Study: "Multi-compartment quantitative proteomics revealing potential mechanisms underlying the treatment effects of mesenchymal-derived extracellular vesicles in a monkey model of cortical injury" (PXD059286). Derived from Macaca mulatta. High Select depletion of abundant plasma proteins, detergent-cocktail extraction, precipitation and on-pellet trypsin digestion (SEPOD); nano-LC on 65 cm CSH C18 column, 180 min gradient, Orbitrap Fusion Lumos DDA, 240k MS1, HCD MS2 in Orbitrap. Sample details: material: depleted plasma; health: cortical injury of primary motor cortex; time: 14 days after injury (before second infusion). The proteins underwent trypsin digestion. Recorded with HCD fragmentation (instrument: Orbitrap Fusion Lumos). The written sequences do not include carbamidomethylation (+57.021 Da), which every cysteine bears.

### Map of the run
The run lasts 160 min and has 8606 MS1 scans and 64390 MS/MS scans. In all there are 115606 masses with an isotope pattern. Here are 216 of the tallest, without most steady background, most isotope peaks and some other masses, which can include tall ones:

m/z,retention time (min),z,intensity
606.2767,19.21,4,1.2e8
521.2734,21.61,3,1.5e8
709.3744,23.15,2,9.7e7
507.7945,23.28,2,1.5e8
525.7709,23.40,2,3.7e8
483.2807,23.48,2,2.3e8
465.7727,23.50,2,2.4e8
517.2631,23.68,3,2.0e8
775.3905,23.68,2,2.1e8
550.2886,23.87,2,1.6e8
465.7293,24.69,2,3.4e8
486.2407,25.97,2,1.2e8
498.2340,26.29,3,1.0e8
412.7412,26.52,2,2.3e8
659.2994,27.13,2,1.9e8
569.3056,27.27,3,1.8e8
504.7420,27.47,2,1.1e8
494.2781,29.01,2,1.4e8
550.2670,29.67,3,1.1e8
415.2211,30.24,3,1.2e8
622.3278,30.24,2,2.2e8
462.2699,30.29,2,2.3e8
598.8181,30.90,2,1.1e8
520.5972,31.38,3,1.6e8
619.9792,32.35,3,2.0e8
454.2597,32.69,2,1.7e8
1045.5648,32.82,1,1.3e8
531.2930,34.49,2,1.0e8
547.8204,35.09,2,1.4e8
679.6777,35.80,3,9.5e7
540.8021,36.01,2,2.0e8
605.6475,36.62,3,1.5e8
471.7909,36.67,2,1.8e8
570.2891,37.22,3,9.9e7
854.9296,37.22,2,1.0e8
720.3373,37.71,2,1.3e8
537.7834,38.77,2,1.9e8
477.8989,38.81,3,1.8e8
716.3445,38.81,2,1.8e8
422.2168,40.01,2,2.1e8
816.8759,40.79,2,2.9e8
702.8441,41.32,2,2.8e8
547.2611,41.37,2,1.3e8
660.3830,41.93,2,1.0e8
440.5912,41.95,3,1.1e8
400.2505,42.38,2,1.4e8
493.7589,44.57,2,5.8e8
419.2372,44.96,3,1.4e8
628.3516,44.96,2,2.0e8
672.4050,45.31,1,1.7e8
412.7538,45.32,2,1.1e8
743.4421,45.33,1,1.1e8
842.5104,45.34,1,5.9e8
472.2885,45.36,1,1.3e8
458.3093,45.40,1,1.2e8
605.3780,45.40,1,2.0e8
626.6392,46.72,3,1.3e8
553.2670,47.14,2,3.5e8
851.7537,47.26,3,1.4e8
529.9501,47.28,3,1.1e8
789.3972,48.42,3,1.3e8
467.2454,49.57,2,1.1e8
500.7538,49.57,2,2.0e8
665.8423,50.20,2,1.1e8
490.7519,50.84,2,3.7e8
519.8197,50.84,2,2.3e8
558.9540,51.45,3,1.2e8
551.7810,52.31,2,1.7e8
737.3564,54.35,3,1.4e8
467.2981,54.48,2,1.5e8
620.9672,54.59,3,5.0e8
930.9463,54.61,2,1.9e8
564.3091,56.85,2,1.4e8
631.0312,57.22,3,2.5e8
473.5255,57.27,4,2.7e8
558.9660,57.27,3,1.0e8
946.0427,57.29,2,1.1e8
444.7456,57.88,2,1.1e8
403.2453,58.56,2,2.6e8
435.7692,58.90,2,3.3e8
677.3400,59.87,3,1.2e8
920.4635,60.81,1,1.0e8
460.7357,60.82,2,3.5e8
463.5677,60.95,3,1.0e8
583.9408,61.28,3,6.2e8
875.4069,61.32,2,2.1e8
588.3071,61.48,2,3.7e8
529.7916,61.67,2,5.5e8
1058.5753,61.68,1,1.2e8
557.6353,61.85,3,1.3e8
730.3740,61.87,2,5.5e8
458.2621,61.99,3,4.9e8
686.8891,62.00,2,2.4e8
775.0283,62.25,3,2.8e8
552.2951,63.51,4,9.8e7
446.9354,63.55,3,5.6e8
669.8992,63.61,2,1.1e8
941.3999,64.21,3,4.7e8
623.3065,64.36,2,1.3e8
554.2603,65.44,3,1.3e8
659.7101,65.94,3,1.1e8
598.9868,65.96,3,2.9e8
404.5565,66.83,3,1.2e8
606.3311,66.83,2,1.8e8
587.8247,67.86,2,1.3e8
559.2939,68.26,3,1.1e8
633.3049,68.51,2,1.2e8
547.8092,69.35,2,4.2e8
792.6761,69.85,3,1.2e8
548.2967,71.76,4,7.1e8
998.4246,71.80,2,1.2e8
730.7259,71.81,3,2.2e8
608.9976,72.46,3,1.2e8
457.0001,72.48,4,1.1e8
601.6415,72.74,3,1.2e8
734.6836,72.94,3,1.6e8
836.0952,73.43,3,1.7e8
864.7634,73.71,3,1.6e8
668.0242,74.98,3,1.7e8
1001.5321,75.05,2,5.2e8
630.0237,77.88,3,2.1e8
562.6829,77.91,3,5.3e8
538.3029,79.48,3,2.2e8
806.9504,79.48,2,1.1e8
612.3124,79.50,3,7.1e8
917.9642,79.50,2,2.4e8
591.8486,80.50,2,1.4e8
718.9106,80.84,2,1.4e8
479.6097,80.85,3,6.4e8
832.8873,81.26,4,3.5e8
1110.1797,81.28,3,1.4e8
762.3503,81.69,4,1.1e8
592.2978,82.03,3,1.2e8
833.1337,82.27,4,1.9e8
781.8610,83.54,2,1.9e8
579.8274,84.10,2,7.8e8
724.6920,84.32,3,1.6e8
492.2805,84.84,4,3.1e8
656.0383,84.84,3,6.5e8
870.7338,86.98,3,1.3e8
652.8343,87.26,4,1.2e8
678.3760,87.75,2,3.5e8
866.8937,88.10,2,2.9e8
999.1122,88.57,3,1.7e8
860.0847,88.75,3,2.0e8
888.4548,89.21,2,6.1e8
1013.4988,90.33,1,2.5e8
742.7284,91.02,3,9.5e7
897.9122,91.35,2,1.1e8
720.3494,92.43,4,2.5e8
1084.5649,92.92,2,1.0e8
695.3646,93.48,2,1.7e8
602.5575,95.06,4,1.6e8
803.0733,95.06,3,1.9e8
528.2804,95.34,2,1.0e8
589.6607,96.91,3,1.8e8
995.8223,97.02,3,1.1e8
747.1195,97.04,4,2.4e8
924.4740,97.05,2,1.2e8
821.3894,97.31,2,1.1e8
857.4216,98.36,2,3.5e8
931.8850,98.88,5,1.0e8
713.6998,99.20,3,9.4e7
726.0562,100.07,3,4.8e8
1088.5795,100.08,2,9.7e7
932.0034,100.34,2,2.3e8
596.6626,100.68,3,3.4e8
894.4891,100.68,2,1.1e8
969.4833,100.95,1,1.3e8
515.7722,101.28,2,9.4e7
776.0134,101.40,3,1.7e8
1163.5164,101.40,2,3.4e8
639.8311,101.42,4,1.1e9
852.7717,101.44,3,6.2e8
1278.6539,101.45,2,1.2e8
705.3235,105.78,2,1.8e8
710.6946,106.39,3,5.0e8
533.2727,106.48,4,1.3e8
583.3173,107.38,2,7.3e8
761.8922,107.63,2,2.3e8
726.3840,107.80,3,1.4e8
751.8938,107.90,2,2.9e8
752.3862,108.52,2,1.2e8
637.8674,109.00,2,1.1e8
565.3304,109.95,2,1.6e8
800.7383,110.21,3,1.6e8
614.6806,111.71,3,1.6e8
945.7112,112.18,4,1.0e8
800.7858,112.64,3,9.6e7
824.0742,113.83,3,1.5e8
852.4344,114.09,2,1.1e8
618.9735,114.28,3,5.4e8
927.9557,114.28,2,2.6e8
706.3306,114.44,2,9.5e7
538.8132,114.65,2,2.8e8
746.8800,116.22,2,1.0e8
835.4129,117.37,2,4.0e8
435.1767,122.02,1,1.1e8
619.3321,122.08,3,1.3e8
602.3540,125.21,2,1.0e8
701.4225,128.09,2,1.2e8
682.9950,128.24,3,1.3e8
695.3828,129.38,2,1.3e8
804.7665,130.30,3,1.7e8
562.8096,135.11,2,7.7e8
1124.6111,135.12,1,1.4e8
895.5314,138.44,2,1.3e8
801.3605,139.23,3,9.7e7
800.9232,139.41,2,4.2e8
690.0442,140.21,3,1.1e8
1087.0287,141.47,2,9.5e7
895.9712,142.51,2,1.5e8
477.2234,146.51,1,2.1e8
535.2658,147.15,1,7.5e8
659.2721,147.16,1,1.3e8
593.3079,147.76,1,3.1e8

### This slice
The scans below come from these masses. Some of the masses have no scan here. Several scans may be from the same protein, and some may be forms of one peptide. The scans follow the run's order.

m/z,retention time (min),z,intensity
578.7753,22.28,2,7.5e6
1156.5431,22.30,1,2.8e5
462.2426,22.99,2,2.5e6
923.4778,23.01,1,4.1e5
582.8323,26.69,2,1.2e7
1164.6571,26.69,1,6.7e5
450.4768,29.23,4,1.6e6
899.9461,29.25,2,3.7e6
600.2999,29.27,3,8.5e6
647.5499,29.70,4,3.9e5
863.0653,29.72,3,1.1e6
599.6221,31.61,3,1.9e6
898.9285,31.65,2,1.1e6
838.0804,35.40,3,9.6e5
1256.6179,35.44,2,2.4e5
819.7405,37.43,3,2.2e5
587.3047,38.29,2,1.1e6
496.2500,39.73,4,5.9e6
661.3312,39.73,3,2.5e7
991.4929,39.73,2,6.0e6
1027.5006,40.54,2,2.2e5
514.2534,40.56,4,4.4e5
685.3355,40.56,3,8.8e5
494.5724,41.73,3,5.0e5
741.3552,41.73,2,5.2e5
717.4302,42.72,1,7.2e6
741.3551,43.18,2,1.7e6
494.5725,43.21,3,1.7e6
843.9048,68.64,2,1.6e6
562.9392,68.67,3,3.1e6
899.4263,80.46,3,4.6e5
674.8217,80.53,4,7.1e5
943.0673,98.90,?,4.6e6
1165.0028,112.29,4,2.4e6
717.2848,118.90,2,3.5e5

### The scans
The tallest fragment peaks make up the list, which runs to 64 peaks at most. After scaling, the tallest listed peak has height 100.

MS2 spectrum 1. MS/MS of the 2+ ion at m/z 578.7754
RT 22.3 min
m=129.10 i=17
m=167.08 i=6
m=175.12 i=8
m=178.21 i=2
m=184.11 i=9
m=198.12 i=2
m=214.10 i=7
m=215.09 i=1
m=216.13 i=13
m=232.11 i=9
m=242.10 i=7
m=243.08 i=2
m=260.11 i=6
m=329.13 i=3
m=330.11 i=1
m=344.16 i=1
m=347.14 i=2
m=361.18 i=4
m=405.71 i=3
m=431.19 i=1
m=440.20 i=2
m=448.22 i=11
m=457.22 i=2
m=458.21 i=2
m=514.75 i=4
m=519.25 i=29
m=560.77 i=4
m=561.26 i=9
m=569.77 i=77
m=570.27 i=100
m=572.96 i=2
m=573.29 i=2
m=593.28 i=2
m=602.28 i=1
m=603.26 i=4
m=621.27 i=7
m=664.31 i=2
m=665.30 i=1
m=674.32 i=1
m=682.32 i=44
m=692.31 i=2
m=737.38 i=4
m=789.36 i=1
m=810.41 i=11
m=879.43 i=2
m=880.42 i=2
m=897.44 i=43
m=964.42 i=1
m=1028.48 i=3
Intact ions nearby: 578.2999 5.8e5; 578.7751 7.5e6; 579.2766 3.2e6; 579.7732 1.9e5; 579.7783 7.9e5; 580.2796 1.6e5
Peptide call: QMSKYASGER (confidence 99%)
Annotation:
y(1)+ 175.12
y(3)+ 361.18
y(4)+ 448.22
y(5)+ 519.25
y(6)+ 682.32
y(7)+ 810.41
y(7)++ 405.71
y(8)+ 897.44
y(9)+ 1028.48
y(9)++ 514.75
b(2)+ 260.11
b(3)+ 347.14
y(3)-NH3+ 344.16
y(4)-NH3+ 431.19
y(8)-H2O+ 879.43
y(8)-NH3+ 880.42
b(2)-H2O+ 242.10
b(2)-NH3+ 243.08
b(3)-H2O+ 329.13
b(3)-NH3+ 330.11
b(4)-H2O+ 457.22
b(4)-NH3+ 458.21
b(5)-NH3+ 621.27
b(6)-NH3+ 692.31
b(9)-H2O+ 964.42
a(2)+ 232.11
parent-H2O++ 569.77
parent-NH3++ 570.27
SK-H2O internal 198.12
SK internal 216.13

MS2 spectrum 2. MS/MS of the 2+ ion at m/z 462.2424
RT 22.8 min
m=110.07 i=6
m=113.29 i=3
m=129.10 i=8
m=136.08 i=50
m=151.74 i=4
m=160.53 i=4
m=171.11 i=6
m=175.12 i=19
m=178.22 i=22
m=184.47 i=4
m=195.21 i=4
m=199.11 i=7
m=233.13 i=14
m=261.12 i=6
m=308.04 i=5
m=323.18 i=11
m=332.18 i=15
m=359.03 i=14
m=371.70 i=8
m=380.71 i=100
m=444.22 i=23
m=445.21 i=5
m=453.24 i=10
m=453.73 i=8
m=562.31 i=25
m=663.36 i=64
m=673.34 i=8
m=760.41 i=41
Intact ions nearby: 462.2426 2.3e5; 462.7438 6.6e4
Peptide call: YPTCVKR (confidence 95%)
Annotation:
y(1)+ 175.12
y(4)+ 562.31
y(5)+ 663.36
y(5)++ 332.18
y(6)+ 760.41
y(6)++ 380.71
b(2)+ 261.12
y(5)-H2O++ 323.18
y(6)-H2O++ 371.70
a(2)+ 233.13
parent-H2O++ 453.24
parent-NH3++ 453.73
PT-CO internal 171.11
PT internal 199.11
imm(Y) 136.08

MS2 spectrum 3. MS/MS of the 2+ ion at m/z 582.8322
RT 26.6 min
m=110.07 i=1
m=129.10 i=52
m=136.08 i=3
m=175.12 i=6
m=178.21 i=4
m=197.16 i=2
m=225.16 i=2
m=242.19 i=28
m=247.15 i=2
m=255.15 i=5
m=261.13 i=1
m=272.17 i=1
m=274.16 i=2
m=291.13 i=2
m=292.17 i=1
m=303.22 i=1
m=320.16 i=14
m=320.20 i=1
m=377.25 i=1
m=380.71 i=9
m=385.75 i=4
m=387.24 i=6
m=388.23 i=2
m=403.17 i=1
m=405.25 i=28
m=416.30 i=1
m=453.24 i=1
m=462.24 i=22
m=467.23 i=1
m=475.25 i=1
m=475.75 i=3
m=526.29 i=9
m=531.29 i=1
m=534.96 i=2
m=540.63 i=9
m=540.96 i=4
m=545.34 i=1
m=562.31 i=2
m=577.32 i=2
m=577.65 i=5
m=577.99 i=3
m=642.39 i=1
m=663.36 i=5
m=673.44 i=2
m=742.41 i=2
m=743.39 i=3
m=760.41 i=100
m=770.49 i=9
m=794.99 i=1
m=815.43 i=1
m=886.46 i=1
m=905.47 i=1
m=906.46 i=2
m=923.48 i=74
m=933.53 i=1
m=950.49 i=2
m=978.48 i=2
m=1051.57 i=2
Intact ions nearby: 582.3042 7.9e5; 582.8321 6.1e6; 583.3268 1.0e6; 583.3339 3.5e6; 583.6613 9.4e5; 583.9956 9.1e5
Compared with scan 2, this peptide measures about 241.18 Da heavier. Shared peaks include scan 2's y(1)+, y(4)+, y(5)+, y(6)+ and y(6)++.
Peptide call: LKYPTCVKR (confidence 99%)
Annotation:
y(1)+ 175.12
y(2)+ 303.22
y(4)+ 562.31
y(5)+ 663.36
y(6)+ 760.41
y(6)++ 380.71
y(7)+ 923.48
y(7)++ 462.24
y(8)+ 1051.57
y(8)++ 526.29
b(2)+ 242.19
b(3)+ 405.25
y(6)-H2O+ 742.41
y(6)-NH3+ 743.39
y(7)-H2O+ 905.47
y(7)-NH3+ 906.46
y(7)-H2O++ 453.24
b(2)-NH3+ 225.16
b(3)-H2O+ 387.24
a(3)+ 377.25
YP internal 261.13
KY internal 292.17
imm(Y) 136.08

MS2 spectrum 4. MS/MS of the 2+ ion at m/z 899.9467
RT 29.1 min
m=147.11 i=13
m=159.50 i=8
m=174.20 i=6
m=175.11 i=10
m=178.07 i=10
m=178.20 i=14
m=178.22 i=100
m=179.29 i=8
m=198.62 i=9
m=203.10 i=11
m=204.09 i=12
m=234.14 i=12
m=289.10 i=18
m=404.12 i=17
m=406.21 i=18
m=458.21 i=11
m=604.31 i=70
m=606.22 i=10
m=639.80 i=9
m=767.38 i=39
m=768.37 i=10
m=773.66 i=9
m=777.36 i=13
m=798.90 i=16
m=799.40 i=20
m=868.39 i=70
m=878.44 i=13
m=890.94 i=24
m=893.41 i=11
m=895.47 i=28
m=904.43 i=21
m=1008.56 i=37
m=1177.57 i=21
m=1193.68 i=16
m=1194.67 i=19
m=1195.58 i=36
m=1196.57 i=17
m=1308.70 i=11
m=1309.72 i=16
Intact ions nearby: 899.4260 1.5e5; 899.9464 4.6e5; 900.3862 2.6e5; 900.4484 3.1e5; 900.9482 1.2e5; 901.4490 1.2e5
Peptide call: TTCQDGKLKYPTCVK (confidence 99%)
Annotation:
y(1)+ 147.11
y(3)+ 406.21
y(5)+ 604.31
y(6)+ 767.38
y(7)+ 895.47
y(8)+ 1008.56
y(10)+ 1193.68
y(11)+ 1308.70
y(13)++ 798.90
b(2)+ 203.10
b(5)+ 606.22
b(8)+ 904.43
b(10)+ 1195.58
b(13)++ 777.36
y(7)-NH3+ 878.44
b(10)-H2O+ 1177.57
a(2)+ 175.11
parent-H2O++ 890.94
CQ internal 289.10
CQD internal 404.12
PTCV internal 458.21
y(13)++ M+1 799.40
y(11)+ M+1 1309.72

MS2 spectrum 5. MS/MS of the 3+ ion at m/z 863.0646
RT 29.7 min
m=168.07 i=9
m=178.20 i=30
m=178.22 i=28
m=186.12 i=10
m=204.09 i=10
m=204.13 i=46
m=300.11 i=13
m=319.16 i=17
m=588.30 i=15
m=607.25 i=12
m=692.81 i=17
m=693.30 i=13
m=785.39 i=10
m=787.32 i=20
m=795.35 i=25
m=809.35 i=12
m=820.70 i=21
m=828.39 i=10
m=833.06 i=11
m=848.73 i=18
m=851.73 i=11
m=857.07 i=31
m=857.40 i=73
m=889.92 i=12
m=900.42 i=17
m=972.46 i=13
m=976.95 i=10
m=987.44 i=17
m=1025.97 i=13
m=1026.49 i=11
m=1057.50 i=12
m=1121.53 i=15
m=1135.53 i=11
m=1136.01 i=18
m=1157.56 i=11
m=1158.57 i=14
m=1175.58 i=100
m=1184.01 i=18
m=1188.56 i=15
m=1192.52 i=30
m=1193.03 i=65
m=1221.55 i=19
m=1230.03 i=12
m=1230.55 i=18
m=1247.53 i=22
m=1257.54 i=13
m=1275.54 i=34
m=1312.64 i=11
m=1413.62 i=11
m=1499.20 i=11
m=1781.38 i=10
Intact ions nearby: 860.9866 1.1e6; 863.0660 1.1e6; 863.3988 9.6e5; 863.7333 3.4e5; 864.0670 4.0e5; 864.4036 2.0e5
Peptide call: CRSGYYLSSNSHPLRTTCQDGK (confidence 90%)
Annotation:
y(2)+ 204.13
y(3)+ 319.16
y(5)+ 607.25
y(7)+ 809.35
y(10)+ 1175.58
y(10)++ 588.30
y(11)+ 1312.64
y(20)++ 1136.01
b(6)+ 787.32
b(7)+ 900.42
b(8)+ 987.44
b(11)+ 1275.54
b(15)++ 889.92
b(20)++ 1192.52
y(2)-H2O+ 186.12
y(10)-H2O+ 1157.56
y(10)-NH3+ 1158.57
b(2)-NH3+ 300.11
b(11)-H2O+ 1257.54
b(20)-NH3++ 1184.01
parent-H2O+++ 857.07
parent-NH3+++ 857.40
b(20)++ M+1 1193.03

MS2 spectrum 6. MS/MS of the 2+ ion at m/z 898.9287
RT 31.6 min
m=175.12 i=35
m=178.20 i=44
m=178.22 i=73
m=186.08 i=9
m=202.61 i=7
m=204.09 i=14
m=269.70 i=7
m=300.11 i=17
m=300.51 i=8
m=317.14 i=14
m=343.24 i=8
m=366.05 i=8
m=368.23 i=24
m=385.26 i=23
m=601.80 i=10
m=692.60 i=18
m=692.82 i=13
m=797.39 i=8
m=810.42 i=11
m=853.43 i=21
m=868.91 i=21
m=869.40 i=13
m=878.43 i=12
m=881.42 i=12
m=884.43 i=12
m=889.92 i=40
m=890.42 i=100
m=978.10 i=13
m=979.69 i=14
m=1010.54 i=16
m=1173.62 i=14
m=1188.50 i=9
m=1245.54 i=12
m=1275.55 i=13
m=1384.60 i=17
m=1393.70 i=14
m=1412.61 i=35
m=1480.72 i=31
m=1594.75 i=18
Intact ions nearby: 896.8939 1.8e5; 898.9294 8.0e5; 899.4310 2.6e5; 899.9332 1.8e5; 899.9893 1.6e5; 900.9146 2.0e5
Peptide call: CRSGYYLSSNSHPLR (confidence 99%)
Annotation:
y(1)+ 175.12
y(3)+ 385.26
y(7)+ 810.42
y(9)+ 1010.54
y(10)+ 1173.62
y(12)+ 1393.70
y(13)+ 1480.72
b(2)+ 317.14
b(10)+ 1188.50
b(11)+ 1275.55
b(12)+ 1412.61
y(3)-NH3+ 368.23
b(2)-NH3+ 300.11
parent-H2O++ 889.92
parent-NH3++ 890.42

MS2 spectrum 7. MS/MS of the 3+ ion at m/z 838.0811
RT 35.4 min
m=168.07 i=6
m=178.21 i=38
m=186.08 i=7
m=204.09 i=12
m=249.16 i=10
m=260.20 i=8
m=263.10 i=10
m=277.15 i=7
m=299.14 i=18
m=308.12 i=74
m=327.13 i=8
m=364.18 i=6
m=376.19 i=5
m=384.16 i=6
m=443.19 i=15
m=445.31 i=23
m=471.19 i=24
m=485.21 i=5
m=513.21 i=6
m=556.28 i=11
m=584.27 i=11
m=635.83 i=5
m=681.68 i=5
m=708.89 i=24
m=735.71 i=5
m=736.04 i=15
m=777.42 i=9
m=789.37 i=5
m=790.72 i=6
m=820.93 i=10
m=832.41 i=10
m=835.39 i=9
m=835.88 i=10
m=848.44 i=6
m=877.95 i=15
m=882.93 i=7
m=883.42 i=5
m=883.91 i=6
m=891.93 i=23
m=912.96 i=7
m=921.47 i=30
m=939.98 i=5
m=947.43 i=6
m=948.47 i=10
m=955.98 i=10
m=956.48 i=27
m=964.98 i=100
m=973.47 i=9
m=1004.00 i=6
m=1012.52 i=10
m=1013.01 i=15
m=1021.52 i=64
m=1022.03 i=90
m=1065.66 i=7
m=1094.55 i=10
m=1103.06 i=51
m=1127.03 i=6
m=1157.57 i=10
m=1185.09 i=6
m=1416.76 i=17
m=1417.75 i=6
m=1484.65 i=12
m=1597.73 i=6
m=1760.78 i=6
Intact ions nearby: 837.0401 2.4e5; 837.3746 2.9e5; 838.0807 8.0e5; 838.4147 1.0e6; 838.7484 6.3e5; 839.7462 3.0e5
Peptide call: SGYYLSSNSHPLRTTCQDGKLK (confidence 99%)
Annotation:
y(2)+ 260.20
y(4)+ 445.31
y(7)+ 848.44
y(12)+ 1416.76
y(12)++ 708.89
y(13)++ 777.42
y(14)++ 820.93
y(15)++ 877.95
y(16)++ 921.47
y(17)++ 964.98
y(18)++ 1021.52
y(19)++ 1103.06
y(19)+++ 735.71
b(3)+ 308.12
b(4)+ 471.19
b(5)+ 584.27
y(16)-NH3++ 912.96
y(17)-H2O++ 955.98
y(17)-NH3++ 956.48
y(18)-H2O++ 1012.52
y(18)-NH3++ 1013.01
y(19)-NH3++ 1094.55
a(4)+ 443.19
a(5)+ 556.28
parent-NH3+++ 832.41
YL-CO internal 249.16
YL internal 277.15
YY-CO internal 299.14
YY internal 327.13
YLS internal 364.18
GYY internal 384.16
y(18)++ M+1 1022.03

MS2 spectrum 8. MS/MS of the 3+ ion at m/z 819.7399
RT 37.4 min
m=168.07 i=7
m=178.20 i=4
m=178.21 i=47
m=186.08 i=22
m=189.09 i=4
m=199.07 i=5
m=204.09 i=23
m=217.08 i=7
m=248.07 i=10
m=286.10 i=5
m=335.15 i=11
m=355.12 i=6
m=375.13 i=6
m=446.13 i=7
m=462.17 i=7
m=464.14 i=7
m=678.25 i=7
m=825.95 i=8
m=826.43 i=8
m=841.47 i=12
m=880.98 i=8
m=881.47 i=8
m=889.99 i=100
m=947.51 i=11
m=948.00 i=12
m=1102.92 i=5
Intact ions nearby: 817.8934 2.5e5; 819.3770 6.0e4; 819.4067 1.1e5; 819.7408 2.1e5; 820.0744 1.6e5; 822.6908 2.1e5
Peptide call: DTSCVDPPSVKNAHIVSRQMSK via the M+1 peak (confidence 60%)
Annotation:
y(15)++ 841.47
y(16)++ 889.99
y(17)++ 947.51
b(2)+ 217.08
b(4)+ 464.14
b(6)+ 678.25
y(16)-H2O++ 880.98
y(16)-NH3++ 881.47
b(2)-H2O+ 199.07
b(3)-H2O+ 286.10
b(4)-H2O+ 446.13
a(2)+ 189.09
SC internal 248.07
CVD internal 375.13
SCVD internal 462.17

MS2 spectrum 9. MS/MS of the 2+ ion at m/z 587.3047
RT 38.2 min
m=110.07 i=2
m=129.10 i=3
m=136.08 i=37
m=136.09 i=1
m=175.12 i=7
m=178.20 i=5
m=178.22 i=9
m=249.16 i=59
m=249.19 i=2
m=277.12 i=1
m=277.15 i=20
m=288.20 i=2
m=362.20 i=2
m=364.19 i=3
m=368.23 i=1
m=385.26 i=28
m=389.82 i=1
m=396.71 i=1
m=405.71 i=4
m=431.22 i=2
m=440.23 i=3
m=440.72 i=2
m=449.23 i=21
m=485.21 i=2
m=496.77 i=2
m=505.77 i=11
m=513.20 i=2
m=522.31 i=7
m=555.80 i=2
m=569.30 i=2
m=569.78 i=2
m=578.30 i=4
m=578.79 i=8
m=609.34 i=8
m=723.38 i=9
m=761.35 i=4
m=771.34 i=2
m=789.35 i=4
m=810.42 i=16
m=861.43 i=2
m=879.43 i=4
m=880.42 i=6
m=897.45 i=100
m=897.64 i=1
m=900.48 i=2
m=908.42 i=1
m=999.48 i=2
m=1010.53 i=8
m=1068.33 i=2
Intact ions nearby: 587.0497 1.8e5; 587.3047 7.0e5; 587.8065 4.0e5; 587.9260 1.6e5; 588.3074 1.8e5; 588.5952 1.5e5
Against scan 6, this peptide measures about 623.25 Da lighter. Recurring here: scan 6's y(1)+, y(3)+, y(7)+ and y(9)+. Moved by the same mass: that scan's b(12)+ to 789.35 (b(7)+ here).
Peptide call: YLSSNSHPLR (confidence 99%)
Annotation:
y(1)+ 175.12
y(2)+ 288.20
y(3)+ 385.26
y(4)+ 522.31
y(5)+ 609.34
y(6)+ 723.38
y(6)++ 362.20
y(7)+ 810.42
y(7)++ 405.71
y(8)+ 897.45
y(8)++ 449.23
y(9)+ 1010.53
y(9)++ 505.77
b(2)+ 277.15
b(3)+ 364.19
b(7)+ 789.35
b(9)+ 999.48
y(3)-NH3+ 368.23
y(7)-H2O++ 396.71
y(8)-H2O+ 879.43
y(8)-NH3+ 880.42
y(8)-H2O++ 440.23
y(8)-NH3++ 440.72
y(9)-H2O++ 496.77
b(7)-H2O+ 771.34
a(2)+ 249.16
a(7)+ 761.35
parent-H2O++ 578.30
parent-NH3++ 578.79
imm(H) 110.07
imm(Y) 136.08

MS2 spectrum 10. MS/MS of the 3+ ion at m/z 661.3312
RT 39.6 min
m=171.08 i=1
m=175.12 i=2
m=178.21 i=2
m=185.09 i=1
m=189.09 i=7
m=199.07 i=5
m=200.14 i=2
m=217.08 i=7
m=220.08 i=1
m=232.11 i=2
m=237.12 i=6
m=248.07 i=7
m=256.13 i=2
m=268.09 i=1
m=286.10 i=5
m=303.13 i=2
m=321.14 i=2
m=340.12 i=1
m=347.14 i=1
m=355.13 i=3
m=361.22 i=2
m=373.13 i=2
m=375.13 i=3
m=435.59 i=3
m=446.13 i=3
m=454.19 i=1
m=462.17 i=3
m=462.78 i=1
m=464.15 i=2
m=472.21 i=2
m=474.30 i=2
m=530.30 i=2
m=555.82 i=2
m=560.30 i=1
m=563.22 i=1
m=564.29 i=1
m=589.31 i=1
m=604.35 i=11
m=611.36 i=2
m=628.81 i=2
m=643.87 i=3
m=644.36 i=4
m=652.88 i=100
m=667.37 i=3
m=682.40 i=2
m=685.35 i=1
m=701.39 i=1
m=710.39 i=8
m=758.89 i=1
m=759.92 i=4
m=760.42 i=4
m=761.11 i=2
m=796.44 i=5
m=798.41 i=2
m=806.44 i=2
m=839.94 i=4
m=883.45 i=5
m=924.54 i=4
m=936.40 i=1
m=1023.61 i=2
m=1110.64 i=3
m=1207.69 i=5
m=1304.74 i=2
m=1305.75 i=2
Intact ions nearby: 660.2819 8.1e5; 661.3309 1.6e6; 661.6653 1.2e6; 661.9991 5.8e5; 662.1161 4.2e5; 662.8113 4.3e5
Peptide call: DTSCVDPPSVKNAHIVSR (confidence 99%)
Annotation:
y(1)+ 175.12
y(3)+ 361.22
y(4)+ 474.30
y(5)+ 611.36
y(6)+ 682.40
y(7)+ 796.44
y(8)+ 924.54
y(8)++ 462.78
y(9)+ 1023.61
y(10)+ 1110.64
y(10)++ 555.82
y(11)+ 1207.69
y(11)++ 604.35
y(12)+ 1304.74
y(12)++ 652.88
y(13)++ 710.39
y(14)++ 759.92
y(15)++ 839.94
y(15)+++ 560.30
y(16)++ 883.45
b(2)+ 217.08
b(4)+ 464.15
b(5)+ 563.22
y(12)-H2O++ 643.87
y(12)-NH3++ 644.36
y(13)-H2O++ 701.39
b(2)-H2O+ 199.07
b(3)-H2O+ 286.10
b(4)-H2O+ 446.13
a(2)+ 189.09
PS internal 185.09
SC-CO internal 220.08
SC internal 248.07
SCV internal 347.14
CVD internal 375.13
SCVD internal 462.17
y(14)++ M+1 760.42
y(12)+ M+1 1305.75

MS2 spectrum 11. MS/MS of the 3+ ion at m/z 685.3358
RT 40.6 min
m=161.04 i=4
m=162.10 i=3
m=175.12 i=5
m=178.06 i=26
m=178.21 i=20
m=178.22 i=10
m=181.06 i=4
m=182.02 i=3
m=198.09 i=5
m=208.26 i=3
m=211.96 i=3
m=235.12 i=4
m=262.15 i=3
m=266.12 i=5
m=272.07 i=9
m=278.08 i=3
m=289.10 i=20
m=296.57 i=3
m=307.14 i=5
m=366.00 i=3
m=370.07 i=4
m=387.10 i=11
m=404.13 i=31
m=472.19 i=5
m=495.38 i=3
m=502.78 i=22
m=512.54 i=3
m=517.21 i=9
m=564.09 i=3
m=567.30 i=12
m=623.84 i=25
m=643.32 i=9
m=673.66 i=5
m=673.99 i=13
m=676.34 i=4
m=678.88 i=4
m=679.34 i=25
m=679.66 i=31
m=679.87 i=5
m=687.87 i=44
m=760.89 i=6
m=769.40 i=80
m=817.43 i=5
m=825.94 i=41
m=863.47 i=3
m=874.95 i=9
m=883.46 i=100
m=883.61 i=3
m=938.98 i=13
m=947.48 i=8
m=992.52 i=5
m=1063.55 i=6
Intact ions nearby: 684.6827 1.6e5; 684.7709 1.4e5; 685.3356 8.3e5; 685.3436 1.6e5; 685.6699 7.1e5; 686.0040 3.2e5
Peptide call: CQDLYQLEGNKRITCR (confidence 99%)
Annotation:
y(1)+ 175.12
y(8)++ 502.78
y(9)++ 567.30
y(10)++ 623.84
y(11)++ 687.87
y(12)++ 769.40
y(13)++ 825.94
y(14)++ 883.46
y(15)++ 947.48
b(2)+ 289.10
b(3)+ 404.13
b(4)+ 517.21
y(12)-NH3++ 760.89
y(13)-NH3++ 817.43
y(14)-NH3++ 874.95
y(15)-NH3++ 938.98
b(2)-NH3+ 272.07
b(3)-NH3+ 387.10
parent-NH3+++ 679.66

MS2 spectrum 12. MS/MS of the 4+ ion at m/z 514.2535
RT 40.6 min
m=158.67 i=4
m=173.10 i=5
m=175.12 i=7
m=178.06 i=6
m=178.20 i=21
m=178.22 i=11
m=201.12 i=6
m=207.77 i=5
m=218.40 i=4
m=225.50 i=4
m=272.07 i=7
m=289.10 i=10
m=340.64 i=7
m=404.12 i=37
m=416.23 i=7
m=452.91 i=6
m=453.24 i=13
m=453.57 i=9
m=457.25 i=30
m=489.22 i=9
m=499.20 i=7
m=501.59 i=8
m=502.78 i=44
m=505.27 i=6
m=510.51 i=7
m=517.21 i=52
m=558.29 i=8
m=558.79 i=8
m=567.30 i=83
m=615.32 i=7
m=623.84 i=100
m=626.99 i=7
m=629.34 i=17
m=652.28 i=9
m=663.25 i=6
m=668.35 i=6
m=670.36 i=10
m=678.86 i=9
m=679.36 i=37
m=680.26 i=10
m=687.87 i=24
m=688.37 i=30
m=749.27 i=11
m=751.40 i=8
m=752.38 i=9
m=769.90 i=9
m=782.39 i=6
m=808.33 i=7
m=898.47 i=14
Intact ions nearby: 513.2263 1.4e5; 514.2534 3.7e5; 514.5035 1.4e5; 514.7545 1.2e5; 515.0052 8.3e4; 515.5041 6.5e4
Same neutral mass as scan 11, at another charge and at about the same time. Shared peaks include scan 11's b(2)+, b(3)+, b(4)+, y(1)+, y(8)++, y(9)++, y(10)++ and y(11)++.
Peptide call: CQDLYQLEGNKRITCR (confidence 99%)
Annotation:
y(1)+ 175.12
y(8)++ 502.78
y(9)++ 567.30
y(10)++ 623.84
y(10)+++ 416.23
y(11)++ 687.87
b(2)+ 289.10
b(3)+ 404.12
b(4)+ 517.21
b(6)+ 808.33
y(9)-H2O++ 558.29
y(9)-NH3++ 558.79
y(10)-NH3++ 615.32
y(11)-NH3++ 679.36
b(2)-NH3+ 272.07
b(4)-H2O+ 499.20
b(5)-NH3+ 663.25
a(4)+ 489.22
y(11)++ M+1 688.37

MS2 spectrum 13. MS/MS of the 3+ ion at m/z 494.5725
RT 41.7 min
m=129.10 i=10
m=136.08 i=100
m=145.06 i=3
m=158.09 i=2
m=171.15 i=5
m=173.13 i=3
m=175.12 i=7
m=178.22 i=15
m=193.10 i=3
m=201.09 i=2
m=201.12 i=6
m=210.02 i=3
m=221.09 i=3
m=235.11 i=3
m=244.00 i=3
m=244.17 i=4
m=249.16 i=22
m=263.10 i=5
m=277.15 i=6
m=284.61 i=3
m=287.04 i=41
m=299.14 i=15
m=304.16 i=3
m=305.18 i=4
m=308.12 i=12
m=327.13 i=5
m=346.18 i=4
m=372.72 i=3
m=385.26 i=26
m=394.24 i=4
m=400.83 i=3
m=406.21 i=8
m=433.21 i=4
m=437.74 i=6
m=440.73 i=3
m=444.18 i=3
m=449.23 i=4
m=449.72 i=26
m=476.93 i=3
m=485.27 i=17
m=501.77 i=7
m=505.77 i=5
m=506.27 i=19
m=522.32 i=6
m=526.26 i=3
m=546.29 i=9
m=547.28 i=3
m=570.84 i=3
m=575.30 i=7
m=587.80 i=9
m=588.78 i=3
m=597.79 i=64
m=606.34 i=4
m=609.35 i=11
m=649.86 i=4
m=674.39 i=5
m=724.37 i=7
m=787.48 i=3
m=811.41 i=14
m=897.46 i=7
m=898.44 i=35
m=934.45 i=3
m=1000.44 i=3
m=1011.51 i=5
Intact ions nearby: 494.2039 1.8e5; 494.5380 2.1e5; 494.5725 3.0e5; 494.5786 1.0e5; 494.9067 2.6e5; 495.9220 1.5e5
Compared with scan 9, the neutral mass is about 308.10 Da heavier. The peaks in common include that scan's y(1)+, y(3)+, y(4)+ and y(5)+.
Peptide call: SGYYLSSN[+0.9840]SHPLR (confidence 99%)
Annotation:
y(1)+ 175.12
y(3)+ 385.26
y(4)+ 522.32
y(5)+ 609.35
y(5)++ 305.18
y(6)+ 724.37
y(7)+ 811.41
y(7)++ 406.21
y(8)+ 898.44
y(8)++ 449.72
y(9)+ 1011.51
y(9)++ 506.27
y(10)++ 587.80
b(2)+ 145.06
b(3)+ 308.12
y(1)-NH3+ 158.09
y(8)-H2O++ 440.73
LS-CO internal 173.13
LS internal 201.12
GY internal 221.09
YL-CO internal 249.16
YL internal 277.15
YY-CO internal 299.14
YY internal 327.13
imm(Y) 136.08

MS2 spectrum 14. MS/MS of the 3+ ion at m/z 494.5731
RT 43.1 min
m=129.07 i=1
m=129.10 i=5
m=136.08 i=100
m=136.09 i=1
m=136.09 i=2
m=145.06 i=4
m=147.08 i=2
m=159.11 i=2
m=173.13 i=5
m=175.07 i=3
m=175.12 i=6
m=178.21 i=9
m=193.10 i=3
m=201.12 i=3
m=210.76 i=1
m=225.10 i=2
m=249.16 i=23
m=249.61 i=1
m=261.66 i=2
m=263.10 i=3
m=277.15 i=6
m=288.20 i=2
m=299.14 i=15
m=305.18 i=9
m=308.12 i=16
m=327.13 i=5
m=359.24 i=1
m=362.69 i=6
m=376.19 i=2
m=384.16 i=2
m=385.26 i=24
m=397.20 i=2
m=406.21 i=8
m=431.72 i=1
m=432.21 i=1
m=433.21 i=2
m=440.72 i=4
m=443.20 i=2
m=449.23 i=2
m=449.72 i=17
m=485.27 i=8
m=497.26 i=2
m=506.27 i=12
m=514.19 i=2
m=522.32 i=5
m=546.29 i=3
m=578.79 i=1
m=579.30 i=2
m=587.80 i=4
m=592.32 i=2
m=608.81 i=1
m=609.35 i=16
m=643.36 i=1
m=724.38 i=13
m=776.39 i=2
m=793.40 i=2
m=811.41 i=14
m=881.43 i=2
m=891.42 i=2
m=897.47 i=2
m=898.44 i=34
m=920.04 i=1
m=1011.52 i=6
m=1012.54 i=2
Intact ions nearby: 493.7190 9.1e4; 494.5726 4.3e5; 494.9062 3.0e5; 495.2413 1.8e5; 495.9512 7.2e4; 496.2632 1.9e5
Same precursor as scan 13. The peaks in common include that scan's y(6)+, y(7)+, y(7)++, y(8)+, y(8)++, y(9)+, y(9)++ and y(10)++.
Peptide call: SGYYLSSN[+0.9840]SHPLR (confidence 99%)
Annotation:
y(1)+ 175.12
y(2)+ 288.20
y(3)+ 385.26
y(4)+ 522.32
y(4)++ 261.66
y(5)+ 609.35
y(5)++ 305.18
y(6)+ 724.38
y(6)++ 362.69
y(7)+ 811.41
y(7)++ 406.21
y(8)+ 898.44
y(8)++ 449.72
y(9)+ 1011.52
y(9)++ 506.27
y(10)++ 587.80
b(2)+ 145.06
b(3)+ 308.12
y(5)-NH3+ 592.32
y(7)-H2O+ 793.40
y(7)-H2O++ 397.20
y(8)-H2O++ 440.72
y(9)-H2O++ 497.26
y(10)-H2O++ 578.79
SS-CO internal 147.08
LS-CO internal 173.13
SS internal 175.07
LS internal 201.12
SH internal 225.10
YL-CO internal 249.16
YL internal 277.15
YY-CO internal 299.14
YY internal 327.13
GYY internal 384.16
imm(Y) 136.08

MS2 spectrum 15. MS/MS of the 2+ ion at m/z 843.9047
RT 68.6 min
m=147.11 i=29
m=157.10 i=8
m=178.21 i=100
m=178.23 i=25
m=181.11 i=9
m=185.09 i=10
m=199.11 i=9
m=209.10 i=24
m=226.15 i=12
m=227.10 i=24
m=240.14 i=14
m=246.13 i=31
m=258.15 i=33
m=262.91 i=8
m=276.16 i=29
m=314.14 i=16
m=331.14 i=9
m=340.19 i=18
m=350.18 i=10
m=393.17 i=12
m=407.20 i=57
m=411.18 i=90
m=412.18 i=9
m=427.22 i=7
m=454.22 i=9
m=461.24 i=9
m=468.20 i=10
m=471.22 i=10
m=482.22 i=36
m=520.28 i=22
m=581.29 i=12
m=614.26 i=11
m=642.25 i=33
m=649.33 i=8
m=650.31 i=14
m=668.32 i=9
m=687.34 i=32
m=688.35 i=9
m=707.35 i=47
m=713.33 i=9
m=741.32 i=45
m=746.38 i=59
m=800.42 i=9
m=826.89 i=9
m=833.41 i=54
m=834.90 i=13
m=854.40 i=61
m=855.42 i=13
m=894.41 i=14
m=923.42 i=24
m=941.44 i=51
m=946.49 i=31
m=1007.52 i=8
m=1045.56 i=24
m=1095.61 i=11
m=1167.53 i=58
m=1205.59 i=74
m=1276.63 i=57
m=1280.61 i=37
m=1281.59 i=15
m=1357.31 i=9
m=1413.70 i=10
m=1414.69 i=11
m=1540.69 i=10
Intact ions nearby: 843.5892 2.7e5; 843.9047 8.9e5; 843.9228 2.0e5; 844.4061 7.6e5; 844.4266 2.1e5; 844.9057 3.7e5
Peptide call: CLHACVISPEIMEK (confidence 99%)
Annotation:
y(1)+ 147.11
y(2)+ 276.16
y(3)+ 407.20
y(4)+ 520.28
y(5)+ 649.33
y(6)+ 746.38
y(7)+ 833.41
y(8)+ 946.49
y(9)+ 1045.56
y(10)+ 1205.59
y(11)+ 1276.63
y(12)+ 1413.70
y(12)++ 707.35
b(3)+ 411.18
b(4)+ 482.22
b(5)+ 642.25
b(6)+ 741.32
b(7)+ 854.40
b(8)+ 941.44
b(8)++ 471.22
b(10)+ 1167.53
b(11)+ 1280.61
b(13)+ 1540.69
y(2)-H2O+ 258.15
b(3)-H2O+ 393.17
b(8)-H2O+ 923.42
a(2)+ 246.13
a(4)+ 454.22
parent-H2O++ 834.90
SP-CO internal 157.10
HA-CO internal 181.11
SP internal 185.09
PE-CO internal 199.11
HA internal 209.10
PE internal 227.10
SPE internal 314.14
ACV internal 331.14
PEI internal 340.19

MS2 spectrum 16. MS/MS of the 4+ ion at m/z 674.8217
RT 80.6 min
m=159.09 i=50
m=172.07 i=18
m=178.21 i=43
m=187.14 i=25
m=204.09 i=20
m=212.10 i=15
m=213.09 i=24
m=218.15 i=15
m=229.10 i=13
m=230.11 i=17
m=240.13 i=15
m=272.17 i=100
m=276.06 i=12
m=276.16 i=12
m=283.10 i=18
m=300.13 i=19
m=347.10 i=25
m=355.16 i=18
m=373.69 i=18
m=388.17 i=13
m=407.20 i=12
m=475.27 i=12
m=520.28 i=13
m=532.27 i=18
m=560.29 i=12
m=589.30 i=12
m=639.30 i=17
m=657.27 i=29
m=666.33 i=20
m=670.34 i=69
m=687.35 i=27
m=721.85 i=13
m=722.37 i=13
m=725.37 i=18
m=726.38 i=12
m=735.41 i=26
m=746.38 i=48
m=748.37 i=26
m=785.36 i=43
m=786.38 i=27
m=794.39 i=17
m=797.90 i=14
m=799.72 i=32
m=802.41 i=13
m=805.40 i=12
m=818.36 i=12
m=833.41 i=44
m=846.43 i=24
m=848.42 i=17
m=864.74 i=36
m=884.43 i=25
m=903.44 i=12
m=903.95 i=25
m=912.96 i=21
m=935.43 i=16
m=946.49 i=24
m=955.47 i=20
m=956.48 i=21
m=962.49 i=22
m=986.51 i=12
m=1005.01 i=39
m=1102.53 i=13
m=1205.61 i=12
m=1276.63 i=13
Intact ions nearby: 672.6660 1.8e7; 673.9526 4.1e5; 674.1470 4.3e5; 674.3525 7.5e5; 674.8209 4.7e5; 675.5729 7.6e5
Relative to scan 15, this peptide measures about 1009.46 Da heavier. Recurring here: that scan's y(2)+, y(3)+, y(4)+, y(6)+, y(7)+, y(8)+ and y(11)+.
Peptide call: NGQWSDPPKCLHACVISPEIMEK (confidence 99%)
Annotation:
y(2)+ 276.16
y(3)+ 407.20
y(4)+ 520.28
y(6)+ 746.38
y(6)++ 373.69
y(7)+ 833.41
y(8)+ 946.49
y(11)+ 1276.63
y(16)++ 956.48
y(17)++ 1005.01
y(17)+++ 670.34
y(20)+++ 799.72
b(2)+ 172.07
b(3)+ 300.13
b(3)-NH3+ 283.10
imm(W) 159.09

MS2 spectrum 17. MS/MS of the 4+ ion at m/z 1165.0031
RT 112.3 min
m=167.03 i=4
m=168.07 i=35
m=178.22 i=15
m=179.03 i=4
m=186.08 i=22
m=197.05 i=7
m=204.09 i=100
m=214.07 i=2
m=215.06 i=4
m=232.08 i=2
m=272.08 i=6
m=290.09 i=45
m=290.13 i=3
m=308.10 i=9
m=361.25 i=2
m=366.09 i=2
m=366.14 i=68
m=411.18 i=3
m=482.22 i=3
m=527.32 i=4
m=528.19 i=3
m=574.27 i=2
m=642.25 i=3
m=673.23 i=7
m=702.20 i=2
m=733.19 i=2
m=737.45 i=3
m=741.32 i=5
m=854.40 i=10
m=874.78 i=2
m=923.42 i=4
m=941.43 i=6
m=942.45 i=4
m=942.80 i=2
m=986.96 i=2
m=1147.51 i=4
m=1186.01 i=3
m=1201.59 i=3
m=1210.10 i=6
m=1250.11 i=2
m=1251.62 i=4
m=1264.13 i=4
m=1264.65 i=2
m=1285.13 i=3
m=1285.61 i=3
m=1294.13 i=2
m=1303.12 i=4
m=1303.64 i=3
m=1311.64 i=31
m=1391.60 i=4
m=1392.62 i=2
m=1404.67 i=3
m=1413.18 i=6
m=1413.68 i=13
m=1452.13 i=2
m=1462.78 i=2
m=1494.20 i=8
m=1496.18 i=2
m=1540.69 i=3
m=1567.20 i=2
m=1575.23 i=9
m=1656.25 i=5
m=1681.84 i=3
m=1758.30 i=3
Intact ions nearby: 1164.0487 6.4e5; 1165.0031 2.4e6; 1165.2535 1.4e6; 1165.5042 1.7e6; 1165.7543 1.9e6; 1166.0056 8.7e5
Peptide call: CLHACVISPEIMEKYN[+2236.7623]ITLK via the M+1 peak (confidence 90%)
Annotation:
y(3)+ 361.25
b(3)+ 411.18
b(4)+ 482.22
b(5)+ 642.25
b(6)+ 741.32
b(7)+ 854.40
b(8)+ 941.43
b(13)+ 1540.69
b(8)-H2O+ 923.42
HexNAc-2H2O 168.07
HexNAc-H2O 186.08
HexNAc 204.09
NeuGc-H2O 290.09
NeuGc 308.10
HexHexNAc 366.14
Hex2HexNAc 528.19
Y1+++ 874.78
Y2+++ 942.45
Y0++ 1210.10
Y1++ 1311.64
Y2++ 1413.18
Y3++ 1494.20
Y4++ 1575.23
Y5++ 1656.25
Y2++ M+1 1413.68

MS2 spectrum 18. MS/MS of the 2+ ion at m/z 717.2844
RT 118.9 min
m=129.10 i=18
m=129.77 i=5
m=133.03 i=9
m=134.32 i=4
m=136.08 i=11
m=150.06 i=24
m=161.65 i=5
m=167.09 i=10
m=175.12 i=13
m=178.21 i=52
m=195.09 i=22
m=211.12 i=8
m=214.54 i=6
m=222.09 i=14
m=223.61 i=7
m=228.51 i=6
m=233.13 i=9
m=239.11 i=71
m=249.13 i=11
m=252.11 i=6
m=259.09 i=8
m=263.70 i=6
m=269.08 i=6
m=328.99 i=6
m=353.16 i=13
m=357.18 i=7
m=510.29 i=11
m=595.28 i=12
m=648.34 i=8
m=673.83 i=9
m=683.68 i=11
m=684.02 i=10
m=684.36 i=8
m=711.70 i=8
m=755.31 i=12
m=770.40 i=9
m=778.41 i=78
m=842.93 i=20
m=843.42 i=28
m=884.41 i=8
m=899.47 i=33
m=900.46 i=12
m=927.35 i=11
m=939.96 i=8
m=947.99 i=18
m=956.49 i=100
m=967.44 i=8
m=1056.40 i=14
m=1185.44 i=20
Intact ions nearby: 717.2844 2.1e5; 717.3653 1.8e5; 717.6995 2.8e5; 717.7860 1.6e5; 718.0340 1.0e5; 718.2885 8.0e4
Peptide call: SPYEMFGDEEVM (confidence 90%)
Annotation:
y(1)+ 150.06
y(2)+ 249.13
b(6)+ 755.31
b(8)+ 927.35
b(9)+ 1056.40
b(10)+ 1185.44
imm(Y) 136.08

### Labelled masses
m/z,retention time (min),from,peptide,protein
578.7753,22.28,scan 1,QMSKYASGER,CFH
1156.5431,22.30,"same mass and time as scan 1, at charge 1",QMSKYASGER,CFH
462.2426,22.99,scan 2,YPTCVKR,CFH
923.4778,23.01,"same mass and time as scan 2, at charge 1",YPTCVKR,CFH
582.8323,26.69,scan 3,LKYPTCVKR,CFH
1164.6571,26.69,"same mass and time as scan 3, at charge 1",LKYPTCVKR,CFH
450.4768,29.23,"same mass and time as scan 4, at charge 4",TTCQDGKLKYPTCVK,CFH
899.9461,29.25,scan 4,TTCQDGKLKYPTCVK,CFH
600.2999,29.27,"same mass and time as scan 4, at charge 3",TTCQDGKLKYPTCVK,CFH
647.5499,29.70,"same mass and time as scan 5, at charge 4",CRSGYYLSSNSHPLRTTCQDGK,CFH
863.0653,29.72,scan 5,CRSGYYLSSNSHPLRTTCQDGK,CFH
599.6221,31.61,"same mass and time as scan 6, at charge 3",CRSGYYLSSNSHPLR,CFH
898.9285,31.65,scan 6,CRSGYYLSSNSHPLR,CFH
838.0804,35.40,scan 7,SGYYLSSNSHPLRTTCQDGKLK,CFH
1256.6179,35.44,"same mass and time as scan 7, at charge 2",SGYYLSSNSHPLRTTCQDGKLK,CFH
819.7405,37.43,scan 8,DTSCVDPPSVKNAHIVSRQMSK via the M+1 peak (uncertain),"CFH, if the peptide is right"
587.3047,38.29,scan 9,YLSSNSHPLR,CFH
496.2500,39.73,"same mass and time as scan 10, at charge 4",DTSCVDPPSVKNAHIVSR,CFH
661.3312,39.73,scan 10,DTSCVDPPSVKNAHIVSR,CFH
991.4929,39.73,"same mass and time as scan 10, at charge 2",DTSCVDPPSVKNAHIVSR,CFH
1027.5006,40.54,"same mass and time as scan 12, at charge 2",CQDLYQLEGNKRITCR,CFH
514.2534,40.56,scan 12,CQDLYQLEGNKRITCR,CFH
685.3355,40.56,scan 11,CQDLYQLEGNKRITCR,CFH
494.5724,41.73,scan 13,SGYYLSSN[+0.9840]SHPLR,CFH
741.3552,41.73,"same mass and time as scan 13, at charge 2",SGYYLSSN[+0.9840]SHPLR,CFH
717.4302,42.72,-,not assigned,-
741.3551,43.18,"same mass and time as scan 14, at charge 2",SGYYLSSN[+0.9840]SHPLR,CFH
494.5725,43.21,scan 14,SGYYLSSN[+0.9840]SHPLR,CFH
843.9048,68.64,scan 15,CLHACVISPEIMEK,CFH
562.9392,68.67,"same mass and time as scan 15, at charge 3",CLHACVISPEIMEK,CFH
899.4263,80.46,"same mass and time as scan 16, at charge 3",NGQWSDPPKCLHACVISPEIMEK,CFH
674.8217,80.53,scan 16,NGQWSDPPKCLHACVISPEIMEK,CFH
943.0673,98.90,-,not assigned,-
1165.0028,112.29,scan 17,CLHACVISPEIMEKYN[+2236.7623]ITLK via the M+1 peak,CFH
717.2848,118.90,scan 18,SPYEMFGDEEVM,CFH

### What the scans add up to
- Scans 1, 2, 3, 4, 5, 6, 7, 9, 10, 11, 12, 13, 14, 15, 16, 17 and 18: 15 peptides of Complement factor H (CFH, H9H3P6). These scans cover residues 1045-1072, 1079-1090, 1138-1182 and 1201-1231 of its 1235 residues. Scan 8 may belong here too.